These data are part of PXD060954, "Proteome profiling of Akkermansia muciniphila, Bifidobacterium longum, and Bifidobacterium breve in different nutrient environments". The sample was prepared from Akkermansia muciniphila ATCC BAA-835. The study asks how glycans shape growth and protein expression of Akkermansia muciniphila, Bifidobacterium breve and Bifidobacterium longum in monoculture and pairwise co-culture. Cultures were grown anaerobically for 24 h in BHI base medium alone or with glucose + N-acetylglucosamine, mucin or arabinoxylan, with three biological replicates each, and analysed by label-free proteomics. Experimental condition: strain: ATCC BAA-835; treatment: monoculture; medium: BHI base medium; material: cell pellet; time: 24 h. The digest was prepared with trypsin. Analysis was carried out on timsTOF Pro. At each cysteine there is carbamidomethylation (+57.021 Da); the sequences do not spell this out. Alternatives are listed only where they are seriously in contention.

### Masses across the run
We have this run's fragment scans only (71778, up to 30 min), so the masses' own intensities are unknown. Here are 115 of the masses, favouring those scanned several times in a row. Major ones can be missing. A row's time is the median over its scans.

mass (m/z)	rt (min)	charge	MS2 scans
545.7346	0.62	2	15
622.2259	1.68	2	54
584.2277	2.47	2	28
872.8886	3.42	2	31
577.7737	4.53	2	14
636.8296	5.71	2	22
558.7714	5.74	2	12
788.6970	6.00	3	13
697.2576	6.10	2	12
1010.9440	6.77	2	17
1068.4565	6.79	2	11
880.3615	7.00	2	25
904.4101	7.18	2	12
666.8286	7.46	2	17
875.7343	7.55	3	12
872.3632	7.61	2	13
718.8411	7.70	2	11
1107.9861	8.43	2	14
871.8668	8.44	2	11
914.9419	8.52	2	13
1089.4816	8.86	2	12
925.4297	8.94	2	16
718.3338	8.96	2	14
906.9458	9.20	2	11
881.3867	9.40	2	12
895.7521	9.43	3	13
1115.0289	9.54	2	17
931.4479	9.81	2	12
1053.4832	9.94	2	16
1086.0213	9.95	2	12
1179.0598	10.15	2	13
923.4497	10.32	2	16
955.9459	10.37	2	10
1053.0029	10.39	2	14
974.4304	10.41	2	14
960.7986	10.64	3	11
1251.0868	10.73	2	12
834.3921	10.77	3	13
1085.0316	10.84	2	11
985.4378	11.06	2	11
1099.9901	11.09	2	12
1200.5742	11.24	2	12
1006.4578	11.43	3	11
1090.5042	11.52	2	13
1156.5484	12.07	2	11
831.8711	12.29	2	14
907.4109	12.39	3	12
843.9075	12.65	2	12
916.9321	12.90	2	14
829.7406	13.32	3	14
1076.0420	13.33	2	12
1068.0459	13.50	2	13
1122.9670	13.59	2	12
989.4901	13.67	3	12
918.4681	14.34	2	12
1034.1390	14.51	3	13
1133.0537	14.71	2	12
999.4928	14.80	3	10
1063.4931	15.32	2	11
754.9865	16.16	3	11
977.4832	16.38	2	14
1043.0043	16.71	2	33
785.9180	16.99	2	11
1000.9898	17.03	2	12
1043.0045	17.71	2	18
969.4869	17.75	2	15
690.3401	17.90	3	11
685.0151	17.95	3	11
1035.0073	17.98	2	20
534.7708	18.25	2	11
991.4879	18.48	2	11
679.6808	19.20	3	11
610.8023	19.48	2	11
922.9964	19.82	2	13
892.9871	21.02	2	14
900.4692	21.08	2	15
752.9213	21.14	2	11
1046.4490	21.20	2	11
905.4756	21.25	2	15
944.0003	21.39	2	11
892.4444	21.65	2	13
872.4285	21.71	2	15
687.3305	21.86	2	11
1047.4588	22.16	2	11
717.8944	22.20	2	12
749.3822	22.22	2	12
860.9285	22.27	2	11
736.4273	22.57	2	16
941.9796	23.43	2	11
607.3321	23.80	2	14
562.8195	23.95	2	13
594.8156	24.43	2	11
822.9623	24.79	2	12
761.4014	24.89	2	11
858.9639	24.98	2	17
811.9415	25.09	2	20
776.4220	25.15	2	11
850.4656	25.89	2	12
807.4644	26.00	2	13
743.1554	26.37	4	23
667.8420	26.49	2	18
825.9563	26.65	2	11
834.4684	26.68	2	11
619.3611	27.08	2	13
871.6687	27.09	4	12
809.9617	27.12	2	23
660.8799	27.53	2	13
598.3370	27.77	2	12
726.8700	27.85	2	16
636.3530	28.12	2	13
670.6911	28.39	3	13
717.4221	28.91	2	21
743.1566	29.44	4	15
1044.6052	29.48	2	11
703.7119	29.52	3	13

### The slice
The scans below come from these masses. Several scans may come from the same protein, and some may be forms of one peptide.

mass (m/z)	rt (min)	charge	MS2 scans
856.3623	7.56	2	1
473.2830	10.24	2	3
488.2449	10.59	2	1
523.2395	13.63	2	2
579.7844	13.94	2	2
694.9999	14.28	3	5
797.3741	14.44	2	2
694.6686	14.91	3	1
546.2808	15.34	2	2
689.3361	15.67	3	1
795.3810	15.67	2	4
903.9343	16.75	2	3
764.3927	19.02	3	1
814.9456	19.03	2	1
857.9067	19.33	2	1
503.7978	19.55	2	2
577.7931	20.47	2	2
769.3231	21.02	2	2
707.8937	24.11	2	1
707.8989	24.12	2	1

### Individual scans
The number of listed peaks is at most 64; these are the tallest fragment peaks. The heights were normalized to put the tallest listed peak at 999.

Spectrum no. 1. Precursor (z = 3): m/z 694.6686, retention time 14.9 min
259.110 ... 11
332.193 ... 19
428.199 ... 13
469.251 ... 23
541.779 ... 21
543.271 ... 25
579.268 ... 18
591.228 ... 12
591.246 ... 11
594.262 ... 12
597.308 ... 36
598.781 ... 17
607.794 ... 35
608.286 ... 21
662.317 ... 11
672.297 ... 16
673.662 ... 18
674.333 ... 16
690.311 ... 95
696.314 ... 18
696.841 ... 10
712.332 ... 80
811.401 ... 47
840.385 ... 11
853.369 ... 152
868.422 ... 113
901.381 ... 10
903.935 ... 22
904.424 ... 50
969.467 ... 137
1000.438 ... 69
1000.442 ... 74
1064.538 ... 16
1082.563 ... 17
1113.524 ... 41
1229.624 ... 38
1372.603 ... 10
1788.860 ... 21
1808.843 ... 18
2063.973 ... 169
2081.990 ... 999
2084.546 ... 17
ID: M[+15.9949]KGEEVYFLTGVDQHGQK [99%]
Interpreted peaks:
y3	332.193
y4	469.251
y5	597.308
y6	712.332
y7	811.401
y8	868.422
y9	969.467
y10	1082.563
y10^2+	541.779
y11	1229.624
y12^2+	696.841
y16^2+	903.935
b5	591.246
b6	690.311
b7	853.369
b8	1000.442
b9	1113.524
b10^2+	607.794
b16^2+	904.424
y10-H2O	1064.538
y16-H2O	1788.860
b2-NH3	259.110
b6-H2O	672.297
b10-H2O^2+	598.781
a6	662.317
p	2081.990

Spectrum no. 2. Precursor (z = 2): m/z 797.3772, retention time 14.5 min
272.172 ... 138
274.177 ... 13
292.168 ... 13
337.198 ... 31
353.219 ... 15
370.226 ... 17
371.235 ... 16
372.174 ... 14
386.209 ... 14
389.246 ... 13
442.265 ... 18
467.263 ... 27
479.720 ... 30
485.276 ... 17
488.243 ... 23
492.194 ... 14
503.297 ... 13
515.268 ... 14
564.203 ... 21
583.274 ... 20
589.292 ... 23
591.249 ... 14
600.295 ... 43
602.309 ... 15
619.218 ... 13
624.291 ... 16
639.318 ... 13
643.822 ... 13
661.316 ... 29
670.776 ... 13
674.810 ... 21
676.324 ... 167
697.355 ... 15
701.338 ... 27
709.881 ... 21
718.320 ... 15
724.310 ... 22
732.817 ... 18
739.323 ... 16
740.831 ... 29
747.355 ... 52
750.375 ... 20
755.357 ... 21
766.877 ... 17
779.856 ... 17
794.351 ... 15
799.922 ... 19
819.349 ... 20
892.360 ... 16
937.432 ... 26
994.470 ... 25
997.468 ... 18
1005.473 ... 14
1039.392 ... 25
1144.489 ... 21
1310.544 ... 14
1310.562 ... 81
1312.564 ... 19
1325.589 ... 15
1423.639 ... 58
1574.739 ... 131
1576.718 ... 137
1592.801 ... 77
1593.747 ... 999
ID: LGISNDGW[+3.9949]ASTTDPR [90%]
Interpreted peaks:
y2	272.172
y4	488.243
y5	589.292
y6	676.324
y7	747.355
y8	937.432
y9	994.470
y12	1310.562
y13	1423.639
y14^2+	740.831
b4	371.235
b5	485.276
b6	600.295
b10	1005.473
b4-H2O	353.219
b5-H2O	467.263
b6-NH3	583.274
b7-H2O	639.318
p	1593.747

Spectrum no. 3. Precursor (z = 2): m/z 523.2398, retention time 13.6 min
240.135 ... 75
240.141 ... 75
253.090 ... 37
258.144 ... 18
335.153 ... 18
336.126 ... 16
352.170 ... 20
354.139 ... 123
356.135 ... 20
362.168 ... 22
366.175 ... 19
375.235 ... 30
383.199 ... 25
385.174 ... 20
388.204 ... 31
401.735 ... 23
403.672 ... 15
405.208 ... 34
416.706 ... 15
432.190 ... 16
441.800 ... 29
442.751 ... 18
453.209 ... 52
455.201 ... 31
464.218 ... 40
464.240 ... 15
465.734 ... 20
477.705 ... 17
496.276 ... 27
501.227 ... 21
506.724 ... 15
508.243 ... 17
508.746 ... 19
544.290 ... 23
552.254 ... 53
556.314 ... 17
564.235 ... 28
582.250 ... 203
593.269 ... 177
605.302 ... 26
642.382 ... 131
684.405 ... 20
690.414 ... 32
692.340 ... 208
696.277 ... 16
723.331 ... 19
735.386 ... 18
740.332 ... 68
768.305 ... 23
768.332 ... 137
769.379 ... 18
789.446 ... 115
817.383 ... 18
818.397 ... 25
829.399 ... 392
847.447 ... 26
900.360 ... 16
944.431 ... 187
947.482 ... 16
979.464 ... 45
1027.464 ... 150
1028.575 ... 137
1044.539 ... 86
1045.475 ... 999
ID: TDHVEWMK [99%]
Interpreted peaks:
y3	464.240
y4	593.269
y5	692.340
y6	829.399
y7	944.431
b3	354.139
b4	453.209
b5	582.250
b6	768.332
b3-H2O	336.126
b5-H2O	564.235
a6	740.332
p	1045.475
int. HVE	366.175
int. HVEW	552.254

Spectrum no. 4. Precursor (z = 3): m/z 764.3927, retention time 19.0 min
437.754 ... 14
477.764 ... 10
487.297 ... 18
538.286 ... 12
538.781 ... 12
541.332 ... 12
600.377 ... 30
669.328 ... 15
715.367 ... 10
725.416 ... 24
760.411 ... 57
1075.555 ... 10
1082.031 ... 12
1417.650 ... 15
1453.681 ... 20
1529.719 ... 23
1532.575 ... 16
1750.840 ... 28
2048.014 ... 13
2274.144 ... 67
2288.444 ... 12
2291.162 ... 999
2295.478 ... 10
ID: KAEVLNAIDFDSDLCISRPK [90%]
Interpreted peaks:
y4	487.297
y5	600.377
y6	760.411
y9	1075.555
y9^2+	538.286
y11^2+	669.328
y15	1750.840
y19^2+	1082.031
b5	541.332
b9^2+	477.764
b18	2048.014
p	2291.162

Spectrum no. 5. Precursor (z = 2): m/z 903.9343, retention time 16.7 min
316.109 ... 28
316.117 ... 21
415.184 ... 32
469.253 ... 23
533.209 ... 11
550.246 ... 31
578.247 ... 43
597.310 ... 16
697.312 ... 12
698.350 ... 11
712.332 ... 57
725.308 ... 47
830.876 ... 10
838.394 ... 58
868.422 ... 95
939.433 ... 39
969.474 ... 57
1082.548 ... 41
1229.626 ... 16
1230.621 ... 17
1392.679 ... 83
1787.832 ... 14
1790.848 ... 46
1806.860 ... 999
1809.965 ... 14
Compared with scan 1, this peptide measures about 275.13 Da lighter. Recurring here: scan 1's y4, y5, y6, y8, y9, y10 and y11. Shifted by that mass: scan 1's b5 to 316.117 (b3 here), b6 to 415.184 (b4 here), b7 to 578.247 (b5 here), b8 to 725.308 (b6 here), b9 to 838.394 (b7 here).
ID: GEEVYFLTGVDQHGQK [99%]
Interpreted peaks:
y4	469.253
y5	597.310
y6	712.332
y8	868.422
y9	969.474
y10	1082.548
y11	1229.626
y12	1392.679
b3	316.117
b4	415.184
b5	578.247
b6	725.308
b7	838.394
b8	939.433
b15^2+	830.876
a5	550.246
a6	697.312
p	1806.860
y11 isotope	1230.621

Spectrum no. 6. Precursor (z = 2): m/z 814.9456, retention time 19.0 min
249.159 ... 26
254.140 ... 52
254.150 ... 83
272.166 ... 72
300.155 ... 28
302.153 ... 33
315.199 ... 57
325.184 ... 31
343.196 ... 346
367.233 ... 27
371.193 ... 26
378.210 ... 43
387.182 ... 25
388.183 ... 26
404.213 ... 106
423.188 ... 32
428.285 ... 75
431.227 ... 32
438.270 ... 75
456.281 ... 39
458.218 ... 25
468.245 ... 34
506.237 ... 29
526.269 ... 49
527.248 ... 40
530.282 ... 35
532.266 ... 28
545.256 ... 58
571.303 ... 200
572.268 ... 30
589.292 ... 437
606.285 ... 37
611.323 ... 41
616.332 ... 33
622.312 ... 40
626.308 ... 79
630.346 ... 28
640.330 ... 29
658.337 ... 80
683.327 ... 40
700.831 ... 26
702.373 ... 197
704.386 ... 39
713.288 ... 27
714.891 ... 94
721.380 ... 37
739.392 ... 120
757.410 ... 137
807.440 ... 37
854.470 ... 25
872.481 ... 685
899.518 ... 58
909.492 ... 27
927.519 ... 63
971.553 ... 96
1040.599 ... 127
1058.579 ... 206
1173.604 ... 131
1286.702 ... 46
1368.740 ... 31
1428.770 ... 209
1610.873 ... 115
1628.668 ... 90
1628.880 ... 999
ID: ISAALDSVGLLGQQEK [99%]
Interpreted peaks:
y3	404.213
y4	532.266
y5	589.292
y6	702.373
y8	872.481
y9	971.553
y10	1058.579
y11	1173.604
y12	1286.702
y14	1428.770
y14^2+	714.891
b3	272.166
b4	343.196
b5	456.281
b6	571.303
b7	658.337
b8	757.410
b10	927.519
b11	1040.599
y3-NH3	387.182
y5-NH3	572.268
y8-H2O	854.470
b3-H2O	254.150
b4-H2O	325.184
b5-H2O	438.270
b7-H2O	640.330
b8-H2O	739.392
b10-H2O	909.492
a5	428.285
a7	630.346
a10	899.518
p	1628.880
int. ALD	300.155
int. AALD	371.193

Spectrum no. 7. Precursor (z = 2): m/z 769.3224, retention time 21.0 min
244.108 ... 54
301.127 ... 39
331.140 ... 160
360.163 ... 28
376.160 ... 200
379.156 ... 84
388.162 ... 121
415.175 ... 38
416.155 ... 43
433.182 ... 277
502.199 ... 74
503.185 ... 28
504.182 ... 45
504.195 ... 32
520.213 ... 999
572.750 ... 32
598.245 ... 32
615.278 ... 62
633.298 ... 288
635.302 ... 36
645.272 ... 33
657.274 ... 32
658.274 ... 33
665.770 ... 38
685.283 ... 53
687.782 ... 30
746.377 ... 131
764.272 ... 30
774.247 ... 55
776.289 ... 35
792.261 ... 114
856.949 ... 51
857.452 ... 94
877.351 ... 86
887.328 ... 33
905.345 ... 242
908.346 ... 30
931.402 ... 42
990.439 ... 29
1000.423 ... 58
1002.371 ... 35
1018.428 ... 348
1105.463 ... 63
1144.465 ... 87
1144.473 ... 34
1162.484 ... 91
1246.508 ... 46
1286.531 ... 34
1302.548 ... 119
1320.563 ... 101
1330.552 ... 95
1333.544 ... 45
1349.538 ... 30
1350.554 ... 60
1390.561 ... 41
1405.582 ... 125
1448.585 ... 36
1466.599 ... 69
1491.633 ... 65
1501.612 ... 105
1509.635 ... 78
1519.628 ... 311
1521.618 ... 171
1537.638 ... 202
ID: not identified

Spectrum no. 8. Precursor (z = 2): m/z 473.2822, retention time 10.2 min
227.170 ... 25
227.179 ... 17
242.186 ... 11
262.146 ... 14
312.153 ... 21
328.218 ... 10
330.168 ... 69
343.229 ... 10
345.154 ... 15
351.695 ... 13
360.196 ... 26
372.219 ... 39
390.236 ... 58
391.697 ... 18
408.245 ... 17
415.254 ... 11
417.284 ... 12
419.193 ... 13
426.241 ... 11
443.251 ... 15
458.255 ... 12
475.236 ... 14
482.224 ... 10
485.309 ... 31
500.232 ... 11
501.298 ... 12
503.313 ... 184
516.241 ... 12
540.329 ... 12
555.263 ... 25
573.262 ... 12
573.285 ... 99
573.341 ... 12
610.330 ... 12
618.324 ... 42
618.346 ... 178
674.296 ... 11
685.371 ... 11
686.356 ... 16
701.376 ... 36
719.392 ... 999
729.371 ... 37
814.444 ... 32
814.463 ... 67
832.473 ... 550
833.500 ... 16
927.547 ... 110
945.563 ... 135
ID: ILTDLKDK [99%]
Interpreted peaks:
y3	390.236
y4	503.313
y5	618.346
y6	719.392
y6^2+	360.196
y7	832.473
b2	227.179
b3	328.218
b4	443.251
y3-H2O	372.219
y4-H2O	485.309
y6-H2O	701.376
y7-H2O	814.463
a4	415.254
p	945.563
int. LK	242.186
int. LTD-H2O	312.153
int. LTD	330.168

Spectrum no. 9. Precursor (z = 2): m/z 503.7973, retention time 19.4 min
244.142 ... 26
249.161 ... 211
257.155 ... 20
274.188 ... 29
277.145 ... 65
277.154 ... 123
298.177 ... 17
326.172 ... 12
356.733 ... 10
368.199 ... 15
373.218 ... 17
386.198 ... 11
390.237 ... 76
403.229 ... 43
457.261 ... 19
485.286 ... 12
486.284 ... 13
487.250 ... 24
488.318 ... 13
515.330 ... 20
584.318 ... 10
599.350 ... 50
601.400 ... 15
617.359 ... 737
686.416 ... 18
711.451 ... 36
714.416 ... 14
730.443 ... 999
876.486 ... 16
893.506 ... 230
ID: LYLLTEVR [99%]
Interpreted peaks:
y2	274.188
y3	403.229
y5	617.359
y6	730.443
y7	893.506
b2	277.154
b3	390.237
y3-NH3	386.198
y4-NH3	487.250
y5-H2O	599.350
y7-NH3	876.486
a2	249.161
int. LLTE	457.261

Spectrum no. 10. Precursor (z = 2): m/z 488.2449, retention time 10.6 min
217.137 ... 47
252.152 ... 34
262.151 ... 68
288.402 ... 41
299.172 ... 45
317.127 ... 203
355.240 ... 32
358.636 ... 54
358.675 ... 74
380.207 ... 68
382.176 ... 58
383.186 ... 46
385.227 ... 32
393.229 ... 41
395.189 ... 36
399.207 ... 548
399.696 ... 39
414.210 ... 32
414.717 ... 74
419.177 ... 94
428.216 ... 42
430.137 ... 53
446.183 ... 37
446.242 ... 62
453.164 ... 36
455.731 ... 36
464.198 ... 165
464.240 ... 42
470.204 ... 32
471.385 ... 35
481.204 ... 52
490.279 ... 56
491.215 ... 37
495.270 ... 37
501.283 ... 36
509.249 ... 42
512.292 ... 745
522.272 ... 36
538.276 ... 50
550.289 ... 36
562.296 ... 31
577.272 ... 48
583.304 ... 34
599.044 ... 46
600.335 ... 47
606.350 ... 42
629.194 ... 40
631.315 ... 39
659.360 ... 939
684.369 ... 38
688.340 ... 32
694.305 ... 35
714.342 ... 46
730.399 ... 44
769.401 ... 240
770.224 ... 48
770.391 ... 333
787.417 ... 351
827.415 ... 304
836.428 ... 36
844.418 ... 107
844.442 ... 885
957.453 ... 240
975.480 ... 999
ID: MGQFLHSR [99%]
Interpreted peaks:
y2	262.151
y3	399.207
y4	512.292
y5	659.360
y6	787.417
y7	844.442
b3	317.127
b4	464.198
b5	577.272
b6	714.342
y3-NH3	382.176
y4-NH3	495.270
y6-H2O	769.401
y6-NH3	770.391
y7-NH3	827.415
y7-NH3^2+	414.210
b4-H2O	446.183
p	975.480
int. GQFL	446.242

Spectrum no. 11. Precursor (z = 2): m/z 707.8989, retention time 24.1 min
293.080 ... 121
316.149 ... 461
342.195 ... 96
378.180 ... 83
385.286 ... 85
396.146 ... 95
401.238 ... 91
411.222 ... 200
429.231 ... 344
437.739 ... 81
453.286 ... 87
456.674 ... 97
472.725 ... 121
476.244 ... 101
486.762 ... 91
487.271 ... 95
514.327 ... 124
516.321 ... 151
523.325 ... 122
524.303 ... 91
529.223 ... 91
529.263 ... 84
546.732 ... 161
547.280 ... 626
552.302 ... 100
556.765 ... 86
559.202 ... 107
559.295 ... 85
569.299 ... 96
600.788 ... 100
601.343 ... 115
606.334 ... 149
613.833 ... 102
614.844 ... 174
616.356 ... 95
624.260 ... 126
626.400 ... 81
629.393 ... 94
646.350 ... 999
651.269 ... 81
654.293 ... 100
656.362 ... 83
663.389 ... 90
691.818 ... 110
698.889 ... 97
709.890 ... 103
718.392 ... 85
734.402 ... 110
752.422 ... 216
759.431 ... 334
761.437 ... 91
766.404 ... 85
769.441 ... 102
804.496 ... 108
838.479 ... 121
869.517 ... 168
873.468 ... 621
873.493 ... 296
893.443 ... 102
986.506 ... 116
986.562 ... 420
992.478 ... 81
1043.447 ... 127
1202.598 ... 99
ID: SVELLNLVGLSDR [99%]
Interpreted peaks:
y5	547.280
y6	646.350
y7	759.431
y8	873.468
y9	986.562
y11^2+	614.844
b3	316.149
b4	429.231
b6	656.362
b7	769.441
y5-H2O	529.263
y11-NH3^2+	606.334
b4-H2O	411.222
b5-H2O	524.303
b7-NH3	752.422
a4	401.238
p-H2O^2+	698.889

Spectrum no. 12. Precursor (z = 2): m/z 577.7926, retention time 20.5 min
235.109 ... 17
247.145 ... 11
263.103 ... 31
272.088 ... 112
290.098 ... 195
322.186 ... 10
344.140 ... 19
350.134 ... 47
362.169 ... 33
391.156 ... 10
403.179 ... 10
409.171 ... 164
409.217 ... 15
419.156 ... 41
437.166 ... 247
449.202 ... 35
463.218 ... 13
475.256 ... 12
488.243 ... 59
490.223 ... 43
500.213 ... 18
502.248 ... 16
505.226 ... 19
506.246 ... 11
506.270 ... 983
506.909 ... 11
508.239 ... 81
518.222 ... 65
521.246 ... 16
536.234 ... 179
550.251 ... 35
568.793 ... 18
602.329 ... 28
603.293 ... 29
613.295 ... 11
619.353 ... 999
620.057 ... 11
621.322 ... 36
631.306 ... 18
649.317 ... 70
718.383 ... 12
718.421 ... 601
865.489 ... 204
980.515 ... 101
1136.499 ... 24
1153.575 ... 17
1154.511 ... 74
ID: SSDFVLPSFR [99%]
Interpreted peaks:
y2	322.186
y3	409.217
y4	506.270
y5	619.353
y6	718.421
y7	865.489
y8	980.515
b3	290.098
b4	437.166
b5	536.234
b6	649.317
y5-NH3	602.329
b3-H2O	272.088
b4-H2O	419.156
b5-H2O	518.222
b6-H2O	631.306
a4	409.171
a5	508.239
a6	621.322
p-H2O^2+	568.793
int. SF	235.109
int. FV	247.145
int. DF	263.103
int. SDF	350.134
int. DFV	362.169
int. SDFV	449.202
int. DFVL	475.256

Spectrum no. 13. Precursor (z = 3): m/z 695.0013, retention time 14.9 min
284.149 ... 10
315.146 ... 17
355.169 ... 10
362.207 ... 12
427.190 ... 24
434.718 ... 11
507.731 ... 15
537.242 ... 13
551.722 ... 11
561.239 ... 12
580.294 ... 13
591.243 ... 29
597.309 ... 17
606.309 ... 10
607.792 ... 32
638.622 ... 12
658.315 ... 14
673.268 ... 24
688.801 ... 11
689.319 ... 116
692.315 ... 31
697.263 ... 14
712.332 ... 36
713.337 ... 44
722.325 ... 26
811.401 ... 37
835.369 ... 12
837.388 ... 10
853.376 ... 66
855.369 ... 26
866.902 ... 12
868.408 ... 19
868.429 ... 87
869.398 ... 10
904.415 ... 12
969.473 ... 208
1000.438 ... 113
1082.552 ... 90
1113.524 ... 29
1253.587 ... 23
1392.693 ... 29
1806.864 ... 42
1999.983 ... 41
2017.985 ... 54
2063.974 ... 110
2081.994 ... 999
ID: M[+15.9949]KGEEVYFLTGVDQHGQK as its M+1 isotope [99%]
Interpreted peaks:
y5	597.309
y6	712.332
y7	811.401
y8	868.429
y8^2+	434.718
y9	969.473
y10	1082.552
y12	1392.693
y16	1806.864
b5	591.243
b7	853.376
b7^2+	427.190
b8	1000.438
b9	1113.524
b10^2+	607.792
b16^2+	904.415
y11-H2O^2+	606.309
b3-H2O	315.146
b7-H2O	835.369
b11-H2O	1253.587
b15-H2O^2+	866.902
p	2081.994
int. FLT	362.207
y6 isotope	713.337

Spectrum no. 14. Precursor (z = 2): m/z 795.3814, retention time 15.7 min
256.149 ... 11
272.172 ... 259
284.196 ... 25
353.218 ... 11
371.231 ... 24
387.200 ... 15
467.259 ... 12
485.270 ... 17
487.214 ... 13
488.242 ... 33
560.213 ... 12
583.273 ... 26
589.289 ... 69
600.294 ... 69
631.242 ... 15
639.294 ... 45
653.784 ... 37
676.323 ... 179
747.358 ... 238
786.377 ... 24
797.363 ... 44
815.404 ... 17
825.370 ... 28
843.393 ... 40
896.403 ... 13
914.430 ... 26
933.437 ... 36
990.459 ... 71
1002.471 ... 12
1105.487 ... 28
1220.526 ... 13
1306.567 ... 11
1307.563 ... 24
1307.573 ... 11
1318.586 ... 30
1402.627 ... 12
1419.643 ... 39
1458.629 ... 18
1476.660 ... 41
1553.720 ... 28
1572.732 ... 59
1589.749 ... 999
Relative to scan 2, this peptide measures about 3.99 Da lighter. Recurring here: that scan's b4, b5, b6, y2, y4, y5, y6 and y7. Moved by the same mass: scan 2's y8 to 933.437, y9 to 990.459, y12 to 1306.567, y13 to 1419.643.
ID: LGISNDGWASTTDPR [99%]
Interpreted peaks:
y2	272.172
y3	387.200
y4	488.242
y5	589.289
y6	676.323
y7	747.358
y8	933.437
y9	990.459
y10	1105.487
y12	1306.567
y12^2+	653.784
y13	1419.643
y14	1476.660
b3	284.196
b4	371.231
b5	485.270
b6	600.294
b8	843.393
b9	914.430
b13	1318.586
y9-NH3^2+	487.214
y13-NH3	1402.627
b4-H2O	353.218
b5-H2O	467.259
b6-NH3	583.273
a8	815.404
p-H2O^2+	786.377
p	1589.749
y12 isotope	1307.573

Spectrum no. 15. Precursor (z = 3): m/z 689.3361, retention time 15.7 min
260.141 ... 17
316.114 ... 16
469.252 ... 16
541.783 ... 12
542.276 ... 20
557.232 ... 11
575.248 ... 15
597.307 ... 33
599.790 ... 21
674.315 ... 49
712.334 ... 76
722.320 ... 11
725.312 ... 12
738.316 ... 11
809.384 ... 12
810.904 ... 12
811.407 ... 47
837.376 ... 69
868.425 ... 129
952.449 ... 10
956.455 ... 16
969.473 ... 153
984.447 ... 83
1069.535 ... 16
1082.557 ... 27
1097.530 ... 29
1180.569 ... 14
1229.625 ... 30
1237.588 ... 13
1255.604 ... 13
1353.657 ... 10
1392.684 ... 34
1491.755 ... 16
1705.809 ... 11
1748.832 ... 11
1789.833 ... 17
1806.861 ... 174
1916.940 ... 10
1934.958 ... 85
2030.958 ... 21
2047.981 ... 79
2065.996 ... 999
Compared with scan 1, this peptide measures about 16.00 Da lighter. The peaks in common include that scan's y5, y6, y7, y8, y9, y10, y10^2+ and y11. Shifted by that mass: scan 1's b5 to 575.248, b6 to 674.315, b7 to 837.376, b8 to 984.447, b9 to 1097.530.
ID: MKGEEVYFLTGVDQHGQK [99%]
Interpreted peaks:
y4	469.252
y5	597.307
y6	712.334
y7	811.407
y8	868.425
y9	969.473
y10	1082.557
y10^2+	541.783
y11	1229.625
y12	1392.684
y13	1491.755
y14^2+	810.904
y16	1806.861
y17	1934.958
b2	260.141
b5	575.248
b6	674.315
b7	837.376
b8	984.447
b9	1097.530
b10^2+	599.790
b11	1255.604
y9-NH3	952.449
y16-NH3	1789.833
y17-H2O	1916.940
b5-H2O	557.232
b10-H2O	1180.569
b11-H2O	1237.588
a7	809.384
a8	956.455
a9	1069.535
p	2065.996
int. GEE	316.114

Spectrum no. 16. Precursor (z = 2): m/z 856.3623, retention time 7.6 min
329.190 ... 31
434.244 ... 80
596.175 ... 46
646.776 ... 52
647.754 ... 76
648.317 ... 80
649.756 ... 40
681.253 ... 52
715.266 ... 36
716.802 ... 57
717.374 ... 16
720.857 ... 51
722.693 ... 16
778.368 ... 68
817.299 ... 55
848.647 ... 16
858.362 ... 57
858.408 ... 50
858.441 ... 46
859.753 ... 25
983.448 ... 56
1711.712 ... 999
ID: no confident match

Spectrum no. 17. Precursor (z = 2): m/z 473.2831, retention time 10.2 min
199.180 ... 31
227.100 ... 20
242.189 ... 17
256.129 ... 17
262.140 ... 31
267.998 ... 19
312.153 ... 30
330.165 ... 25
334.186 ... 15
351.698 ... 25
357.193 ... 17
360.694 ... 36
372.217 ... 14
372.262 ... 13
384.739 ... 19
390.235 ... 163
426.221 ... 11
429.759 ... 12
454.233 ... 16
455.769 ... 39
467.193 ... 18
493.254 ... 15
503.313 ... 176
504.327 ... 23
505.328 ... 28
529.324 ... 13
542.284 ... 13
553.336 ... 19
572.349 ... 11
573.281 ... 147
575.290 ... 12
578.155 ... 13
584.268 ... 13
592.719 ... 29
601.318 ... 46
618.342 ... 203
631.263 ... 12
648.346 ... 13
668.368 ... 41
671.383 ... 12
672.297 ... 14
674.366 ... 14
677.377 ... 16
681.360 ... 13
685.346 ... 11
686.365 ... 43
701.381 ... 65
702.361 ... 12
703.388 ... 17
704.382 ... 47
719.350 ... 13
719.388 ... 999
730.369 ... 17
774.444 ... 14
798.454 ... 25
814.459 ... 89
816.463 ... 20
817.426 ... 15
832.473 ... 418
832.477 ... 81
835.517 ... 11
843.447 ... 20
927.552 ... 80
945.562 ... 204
The same precursor as scan 8 and at about the same time. Shared peaks include scan 8's y3, y4, y5, y6 and y7.
ID: ILTDLKDK [99%]
Interpreted peaks:
y2	262.140
y3	390.235
y4	503.313
y5	618.342
y6	719.388
y7	832.477
y5-NH3	601.318
y6-H2O	701.381
y6-NH3	702.361
y7-H2O	814.459
a2	199.180
p	945.562
int. LTD-H2O	312.153
int. LTD	330.165

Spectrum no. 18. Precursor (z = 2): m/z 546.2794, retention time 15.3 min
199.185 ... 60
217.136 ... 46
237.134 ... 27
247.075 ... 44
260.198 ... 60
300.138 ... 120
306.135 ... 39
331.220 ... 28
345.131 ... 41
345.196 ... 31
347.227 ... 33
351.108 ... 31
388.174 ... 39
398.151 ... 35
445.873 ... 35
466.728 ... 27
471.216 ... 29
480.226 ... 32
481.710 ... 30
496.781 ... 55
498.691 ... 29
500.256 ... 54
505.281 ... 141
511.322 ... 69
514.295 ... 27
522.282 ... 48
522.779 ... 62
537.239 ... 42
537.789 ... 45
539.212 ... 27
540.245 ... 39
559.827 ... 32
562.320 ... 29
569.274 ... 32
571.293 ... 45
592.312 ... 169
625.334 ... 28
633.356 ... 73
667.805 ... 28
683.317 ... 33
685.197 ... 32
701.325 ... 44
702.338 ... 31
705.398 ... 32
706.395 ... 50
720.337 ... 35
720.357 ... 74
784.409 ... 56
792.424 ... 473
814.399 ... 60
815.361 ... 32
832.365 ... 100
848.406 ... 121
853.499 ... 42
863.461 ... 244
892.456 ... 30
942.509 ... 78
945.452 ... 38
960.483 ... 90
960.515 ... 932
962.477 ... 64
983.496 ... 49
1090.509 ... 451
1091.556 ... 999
ID: MPASLSGGMIK [99%]
Interpreted peaks:
y2	260.198
y5	505.281
y6	592.312
y7	705.398
y8	792.424
y9	863.461
y10	960.515
b3	300.138
b5	500.256
b8	701.325
b9	832.365
b10	945.452
y10-H2O	942.509
b6-H2O	569.274
b8-H2O	683.317
p	1091.556

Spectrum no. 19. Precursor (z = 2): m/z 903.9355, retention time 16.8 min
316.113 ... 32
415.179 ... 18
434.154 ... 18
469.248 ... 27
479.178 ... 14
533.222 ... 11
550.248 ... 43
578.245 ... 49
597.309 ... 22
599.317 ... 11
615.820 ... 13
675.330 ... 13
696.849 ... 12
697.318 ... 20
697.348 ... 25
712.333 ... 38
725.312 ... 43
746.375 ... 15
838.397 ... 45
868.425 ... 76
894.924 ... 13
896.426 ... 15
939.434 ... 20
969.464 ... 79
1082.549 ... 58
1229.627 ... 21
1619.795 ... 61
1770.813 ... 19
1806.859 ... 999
Same precursor as scan 5 and at about the same time. The peaks in common include scan 5's b8, y4, y5, y6, y8, y9, y10 and y11.
ID: GEEVYFLTGVDQHGQK [99%]
Interpreted peaks:
y4	469.248
y5	597.309
y6	712.333
y8	868.425
y9	969.464
y10	1082.549
y11	1229.627
y12^2+	696.849
y13^2+	746.375
b3	316.113
b4	415.179
b5	578.245
b6	725.312
b7	838.397
b8	939.434
a5	550.248
a6	697.318
p-H2O^2+	894.924
p	1806.859

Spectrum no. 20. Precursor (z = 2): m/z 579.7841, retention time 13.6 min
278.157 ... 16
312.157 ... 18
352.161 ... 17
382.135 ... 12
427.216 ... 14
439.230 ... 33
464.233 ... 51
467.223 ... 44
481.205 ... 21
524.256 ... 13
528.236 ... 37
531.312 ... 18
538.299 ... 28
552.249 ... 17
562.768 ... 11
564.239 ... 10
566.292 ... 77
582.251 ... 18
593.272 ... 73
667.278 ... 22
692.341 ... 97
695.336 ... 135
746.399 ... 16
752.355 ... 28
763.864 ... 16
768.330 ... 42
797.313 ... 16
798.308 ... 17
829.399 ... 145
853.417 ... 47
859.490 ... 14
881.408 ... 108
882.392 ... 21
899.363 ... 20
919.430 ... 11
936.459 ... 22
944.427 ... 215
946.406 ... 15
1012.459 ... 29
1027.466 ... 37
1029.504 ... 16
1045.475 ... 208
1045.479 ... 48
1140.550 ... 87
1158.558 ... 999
Against scan 3, the neutral mass is about 113.09 Da heavier. Recurring here: scan 3's y3, y4, y5, y6 and y7. Shifted by that mass: that scan's b3 to 467.223 (b4 here), b4 to 566.292 (b5 here), b5 to 695.336 (b6 here), b6 to 881.408 (b7 here).
ID: LTDHVEWMK [99%]
Interpreted peaks:
y2	278.157
y3	464.233
y4	593.272
y5	692.341
y6	829.399
y7	944.427
y8	1045.479
b4	467.223
b5	566.292
b6	695.336
b7	881.408
b8	1012.459
y8-H2O	1027.466
b3-H2O	312.157
a4	439.230
a5	538.299
a7	853.417
p	1158.558
int. DHV	352.161
int. DHVE	481.205

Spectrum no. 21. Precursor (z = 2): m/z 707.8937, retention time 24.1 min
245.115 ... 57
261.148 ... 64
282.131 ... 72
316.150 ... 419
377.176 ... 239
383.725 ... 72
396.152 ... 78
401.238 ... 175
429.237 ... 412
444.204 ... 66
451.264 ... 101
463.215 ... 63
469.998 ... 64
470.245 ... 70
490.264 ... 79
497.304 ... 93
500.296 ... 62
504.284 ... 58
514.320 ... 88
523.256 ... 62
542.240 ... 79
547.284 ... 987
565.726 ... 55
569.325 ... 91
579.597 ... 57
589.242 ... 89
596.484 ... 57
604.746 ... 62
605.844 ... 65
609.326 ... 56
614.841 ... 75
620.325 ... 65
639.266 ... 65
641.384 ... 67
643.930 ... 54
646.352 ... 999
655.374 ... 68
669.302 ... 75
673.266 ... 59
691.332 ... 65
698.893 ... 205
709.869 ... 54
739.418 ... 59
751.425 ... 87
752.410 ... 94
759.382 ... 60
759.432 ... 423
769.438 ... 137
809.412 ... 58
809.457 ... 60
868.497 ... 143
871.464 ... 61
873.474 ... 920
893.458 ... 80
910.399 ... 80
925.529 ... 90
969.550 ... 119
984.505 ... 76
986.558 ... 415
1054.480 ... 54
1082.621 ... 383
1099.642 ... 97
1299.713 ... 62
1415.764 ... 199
Same precursor as scan 11 and at about the same time. Recurring here: that scan's b4, b7, y5, y6, y7, y8, y9 and y11^2+.
ID: SVELLNLVGLSDR [99%]
Interpreted peaks:
y3	377.176
y4	490.264
y5	547.284
y6	646.352
y7	759.432
y8	873.474
y9	986.558
y10	1099.642
y11^2+	614.841
b3	316.150
b4	429.237
b7	769.438
b8	868.497
b9	925.529
y9-NH3	969.550
y10-NH3	1082.621
y11-H2O^2+	605.844
y12-H2O^2+	655.374
b7-H2O	751.425
b7-NH3	752.410
a4	401.238
p-H2O^2+	698.893

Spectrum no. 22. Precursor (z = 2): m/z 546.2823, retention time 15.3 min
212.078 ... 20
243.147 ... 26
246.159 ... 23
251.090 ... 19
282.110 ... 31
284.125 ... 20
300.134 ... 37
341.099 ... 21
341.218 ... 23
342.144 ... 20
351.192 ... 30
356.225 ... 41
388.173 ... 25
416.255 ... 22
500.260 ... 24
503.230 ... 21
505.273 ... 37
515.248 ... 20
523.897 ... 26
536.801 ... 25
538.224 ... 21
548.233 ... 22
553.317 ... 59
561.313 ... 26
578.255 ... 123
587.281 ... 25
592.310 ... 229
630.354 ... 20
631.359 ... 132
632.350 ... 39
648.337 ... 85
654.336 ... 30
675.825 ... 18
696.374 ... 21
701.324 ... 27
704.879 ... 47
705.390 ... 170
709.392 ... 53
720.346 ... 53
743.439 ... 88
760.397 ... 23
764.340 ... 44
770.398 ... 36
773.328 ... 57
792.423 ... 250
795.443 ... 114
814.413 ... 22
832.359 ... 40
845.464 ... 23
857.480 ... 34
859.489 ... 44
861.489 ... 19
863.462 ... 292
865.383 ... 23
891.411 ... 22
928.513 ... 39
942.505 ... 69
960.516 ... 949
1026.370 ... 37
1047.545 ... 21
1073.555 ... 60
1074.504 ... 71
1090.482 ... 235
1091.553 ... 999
Same precursor as scan 18 and at about the same time. Recurring here: that scan's b8, b9, y5, y6, y7, y8, y9 and y10.
ID: MPASLSGGMIK [99%]
Interpreted peaks:
y5	505.273
y6	592.310
y7	705.390
y8	792.423
y9	863.462
y10	960.516
b3	300.134
b5	500.260
b6	587.281
b8	701.324
b9	832.359
y9-H2O	845.464
y10-H2O	942.505
p	1091.553

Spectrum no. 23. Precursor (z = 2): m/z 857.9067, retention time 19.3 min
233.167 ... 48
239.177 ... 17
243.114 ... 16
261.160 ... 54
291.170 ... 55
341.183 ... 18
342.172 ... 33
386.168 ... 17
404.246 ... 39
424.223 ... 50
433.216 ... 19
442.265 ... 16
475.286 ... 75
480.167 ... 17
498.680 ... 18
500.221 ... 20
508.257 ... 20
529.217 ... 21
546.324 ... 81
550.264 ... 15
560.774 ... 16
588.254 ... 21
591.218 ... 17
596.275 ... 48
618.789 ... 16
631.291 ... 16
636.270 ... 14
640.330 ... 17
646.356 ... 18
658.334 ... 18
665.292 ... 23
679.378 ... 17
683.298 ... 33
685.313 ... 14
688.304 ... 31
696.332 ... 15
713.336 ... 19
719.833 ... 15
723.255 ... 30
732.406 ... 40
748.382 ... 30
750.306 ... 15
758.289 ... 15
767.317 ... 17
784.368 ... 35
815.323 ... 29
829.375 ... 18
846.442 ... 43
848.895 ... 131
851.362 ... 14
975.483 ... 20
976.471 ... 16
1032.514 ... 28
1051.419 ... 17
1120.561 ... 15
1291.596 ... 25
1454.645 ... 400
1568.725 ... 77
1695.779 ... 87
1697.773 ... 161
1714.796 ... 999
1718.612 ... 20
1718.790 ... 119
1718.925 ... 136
ID: FLYGDSGENWAALSGK [99%]
Interpreted peaks:
y3	291.170
y4	404.246
y5	475.286
y6	546.324
y7	732.406
y8	846.442
y9	975.483
y10	1032.514
y13	1291.596
y14	1454.645
y15^2+	784.368
b2	261.160
b3	424.223
b5	596.275
b6	683.298
b15	1568.725
b6-H2O	665.292
b8-H2O	851.362
a2	233.167
p-H2O^2+	848.895
p	1714.796

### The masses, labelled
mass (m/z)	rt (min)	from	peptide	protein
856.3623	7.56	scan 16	unlabelled	-
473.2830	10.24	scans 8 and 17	ILTDLKDK	Methionine--tRNA ligase (B2UPN4)
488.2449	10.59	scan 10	MGQFLHSR	DUF2062 domain-containing protein (B2UN33)
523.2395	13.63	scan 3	TDHVEWMK	Methionine--tRNA ligase (B2UPN4)
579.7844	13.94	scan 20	LTDHVEWMK	Methionine--tRNA ligase (B2UPN4)
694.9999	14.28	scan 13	M[+15.9949]KGEEVYFLTGVDQHGQK as its M+1 isotope	Methionine--tRNA ligase (B2UPN4)
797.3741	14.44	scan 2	LGISNDGW[+3.9949]ASTTDPR	Methionine--tRNA ligase (B2UPN4)
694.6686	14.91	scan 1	M[+15.9949]KGEEVYFLTGVDQHGQK	Methionine--tRNA ligase (B2UPN4)
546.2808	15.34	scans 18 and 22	MPASLSGGMIK	ABC transporter related (B2ULW0)
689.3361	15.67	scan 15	MKGEEVYFLTGVDQHGQK	Methionine--tRNA ligase (B2UPN4)
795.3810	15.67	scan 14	LGISNDGWASTTDPR	Methionine--tRNA ligase (B2UPN4)
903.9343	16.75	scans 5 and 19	GEEVYFLTGVDQHGQK	Methionine--tRNA ligase (B2UPN4)
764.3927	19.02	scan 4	KAEVLNAIDFDSDLCISRPK	Methionine--tRNA ligase (B2UPN4)
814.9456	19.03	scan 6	ISAALDSVGLLGQQEK	ABC transporter related (B2ULW0)
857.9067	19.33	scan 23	FLYGDSGENWAALSGK	ABC transporter related (B2ULW0)
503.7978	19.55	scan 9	LYLLTEVR	DUF2062 domain-containing protein (B2UN33)
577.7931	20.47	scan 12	SSDFVLPSFR	Methionine--tRNA ligase (B2UPN4)
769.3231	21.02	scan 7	unlabelled	-
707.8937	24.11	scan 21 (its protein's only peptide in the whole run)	SVELLNLVGLSDR	ABC transporter related (B2ULQ4) (rests on one peptide)
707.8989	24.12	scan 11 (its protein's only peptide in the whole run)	SVELLNLVGLSDR	ABC transporter related (B2ULQ4) (rests on one peptide)

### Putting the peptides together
- Scans 1, 2, 3, 4, 5, 8, 12, 13, 14, 15, 17, 19 and 20: 8 peptides of Methionine--tRNA ligase (Amuc_2103, B2UPN4). These scans cover residues 50-67, 97-111, 119-126, 176-184 and 190-219 of its 550 residues.
- Scans 6, 18, 22 and 23: 3 peptides of ABC transporter related (Amuc_0160, B2ULW0). These scans cover residues 121-147 and 239-254 of its 272 residues.
- Scans 9 and 10: 2 peptides of DUF2062 domain-containing protein (Amuc_1826, B2UN33). These scans cover residues 14-21 and 174-181 of its 187 residues.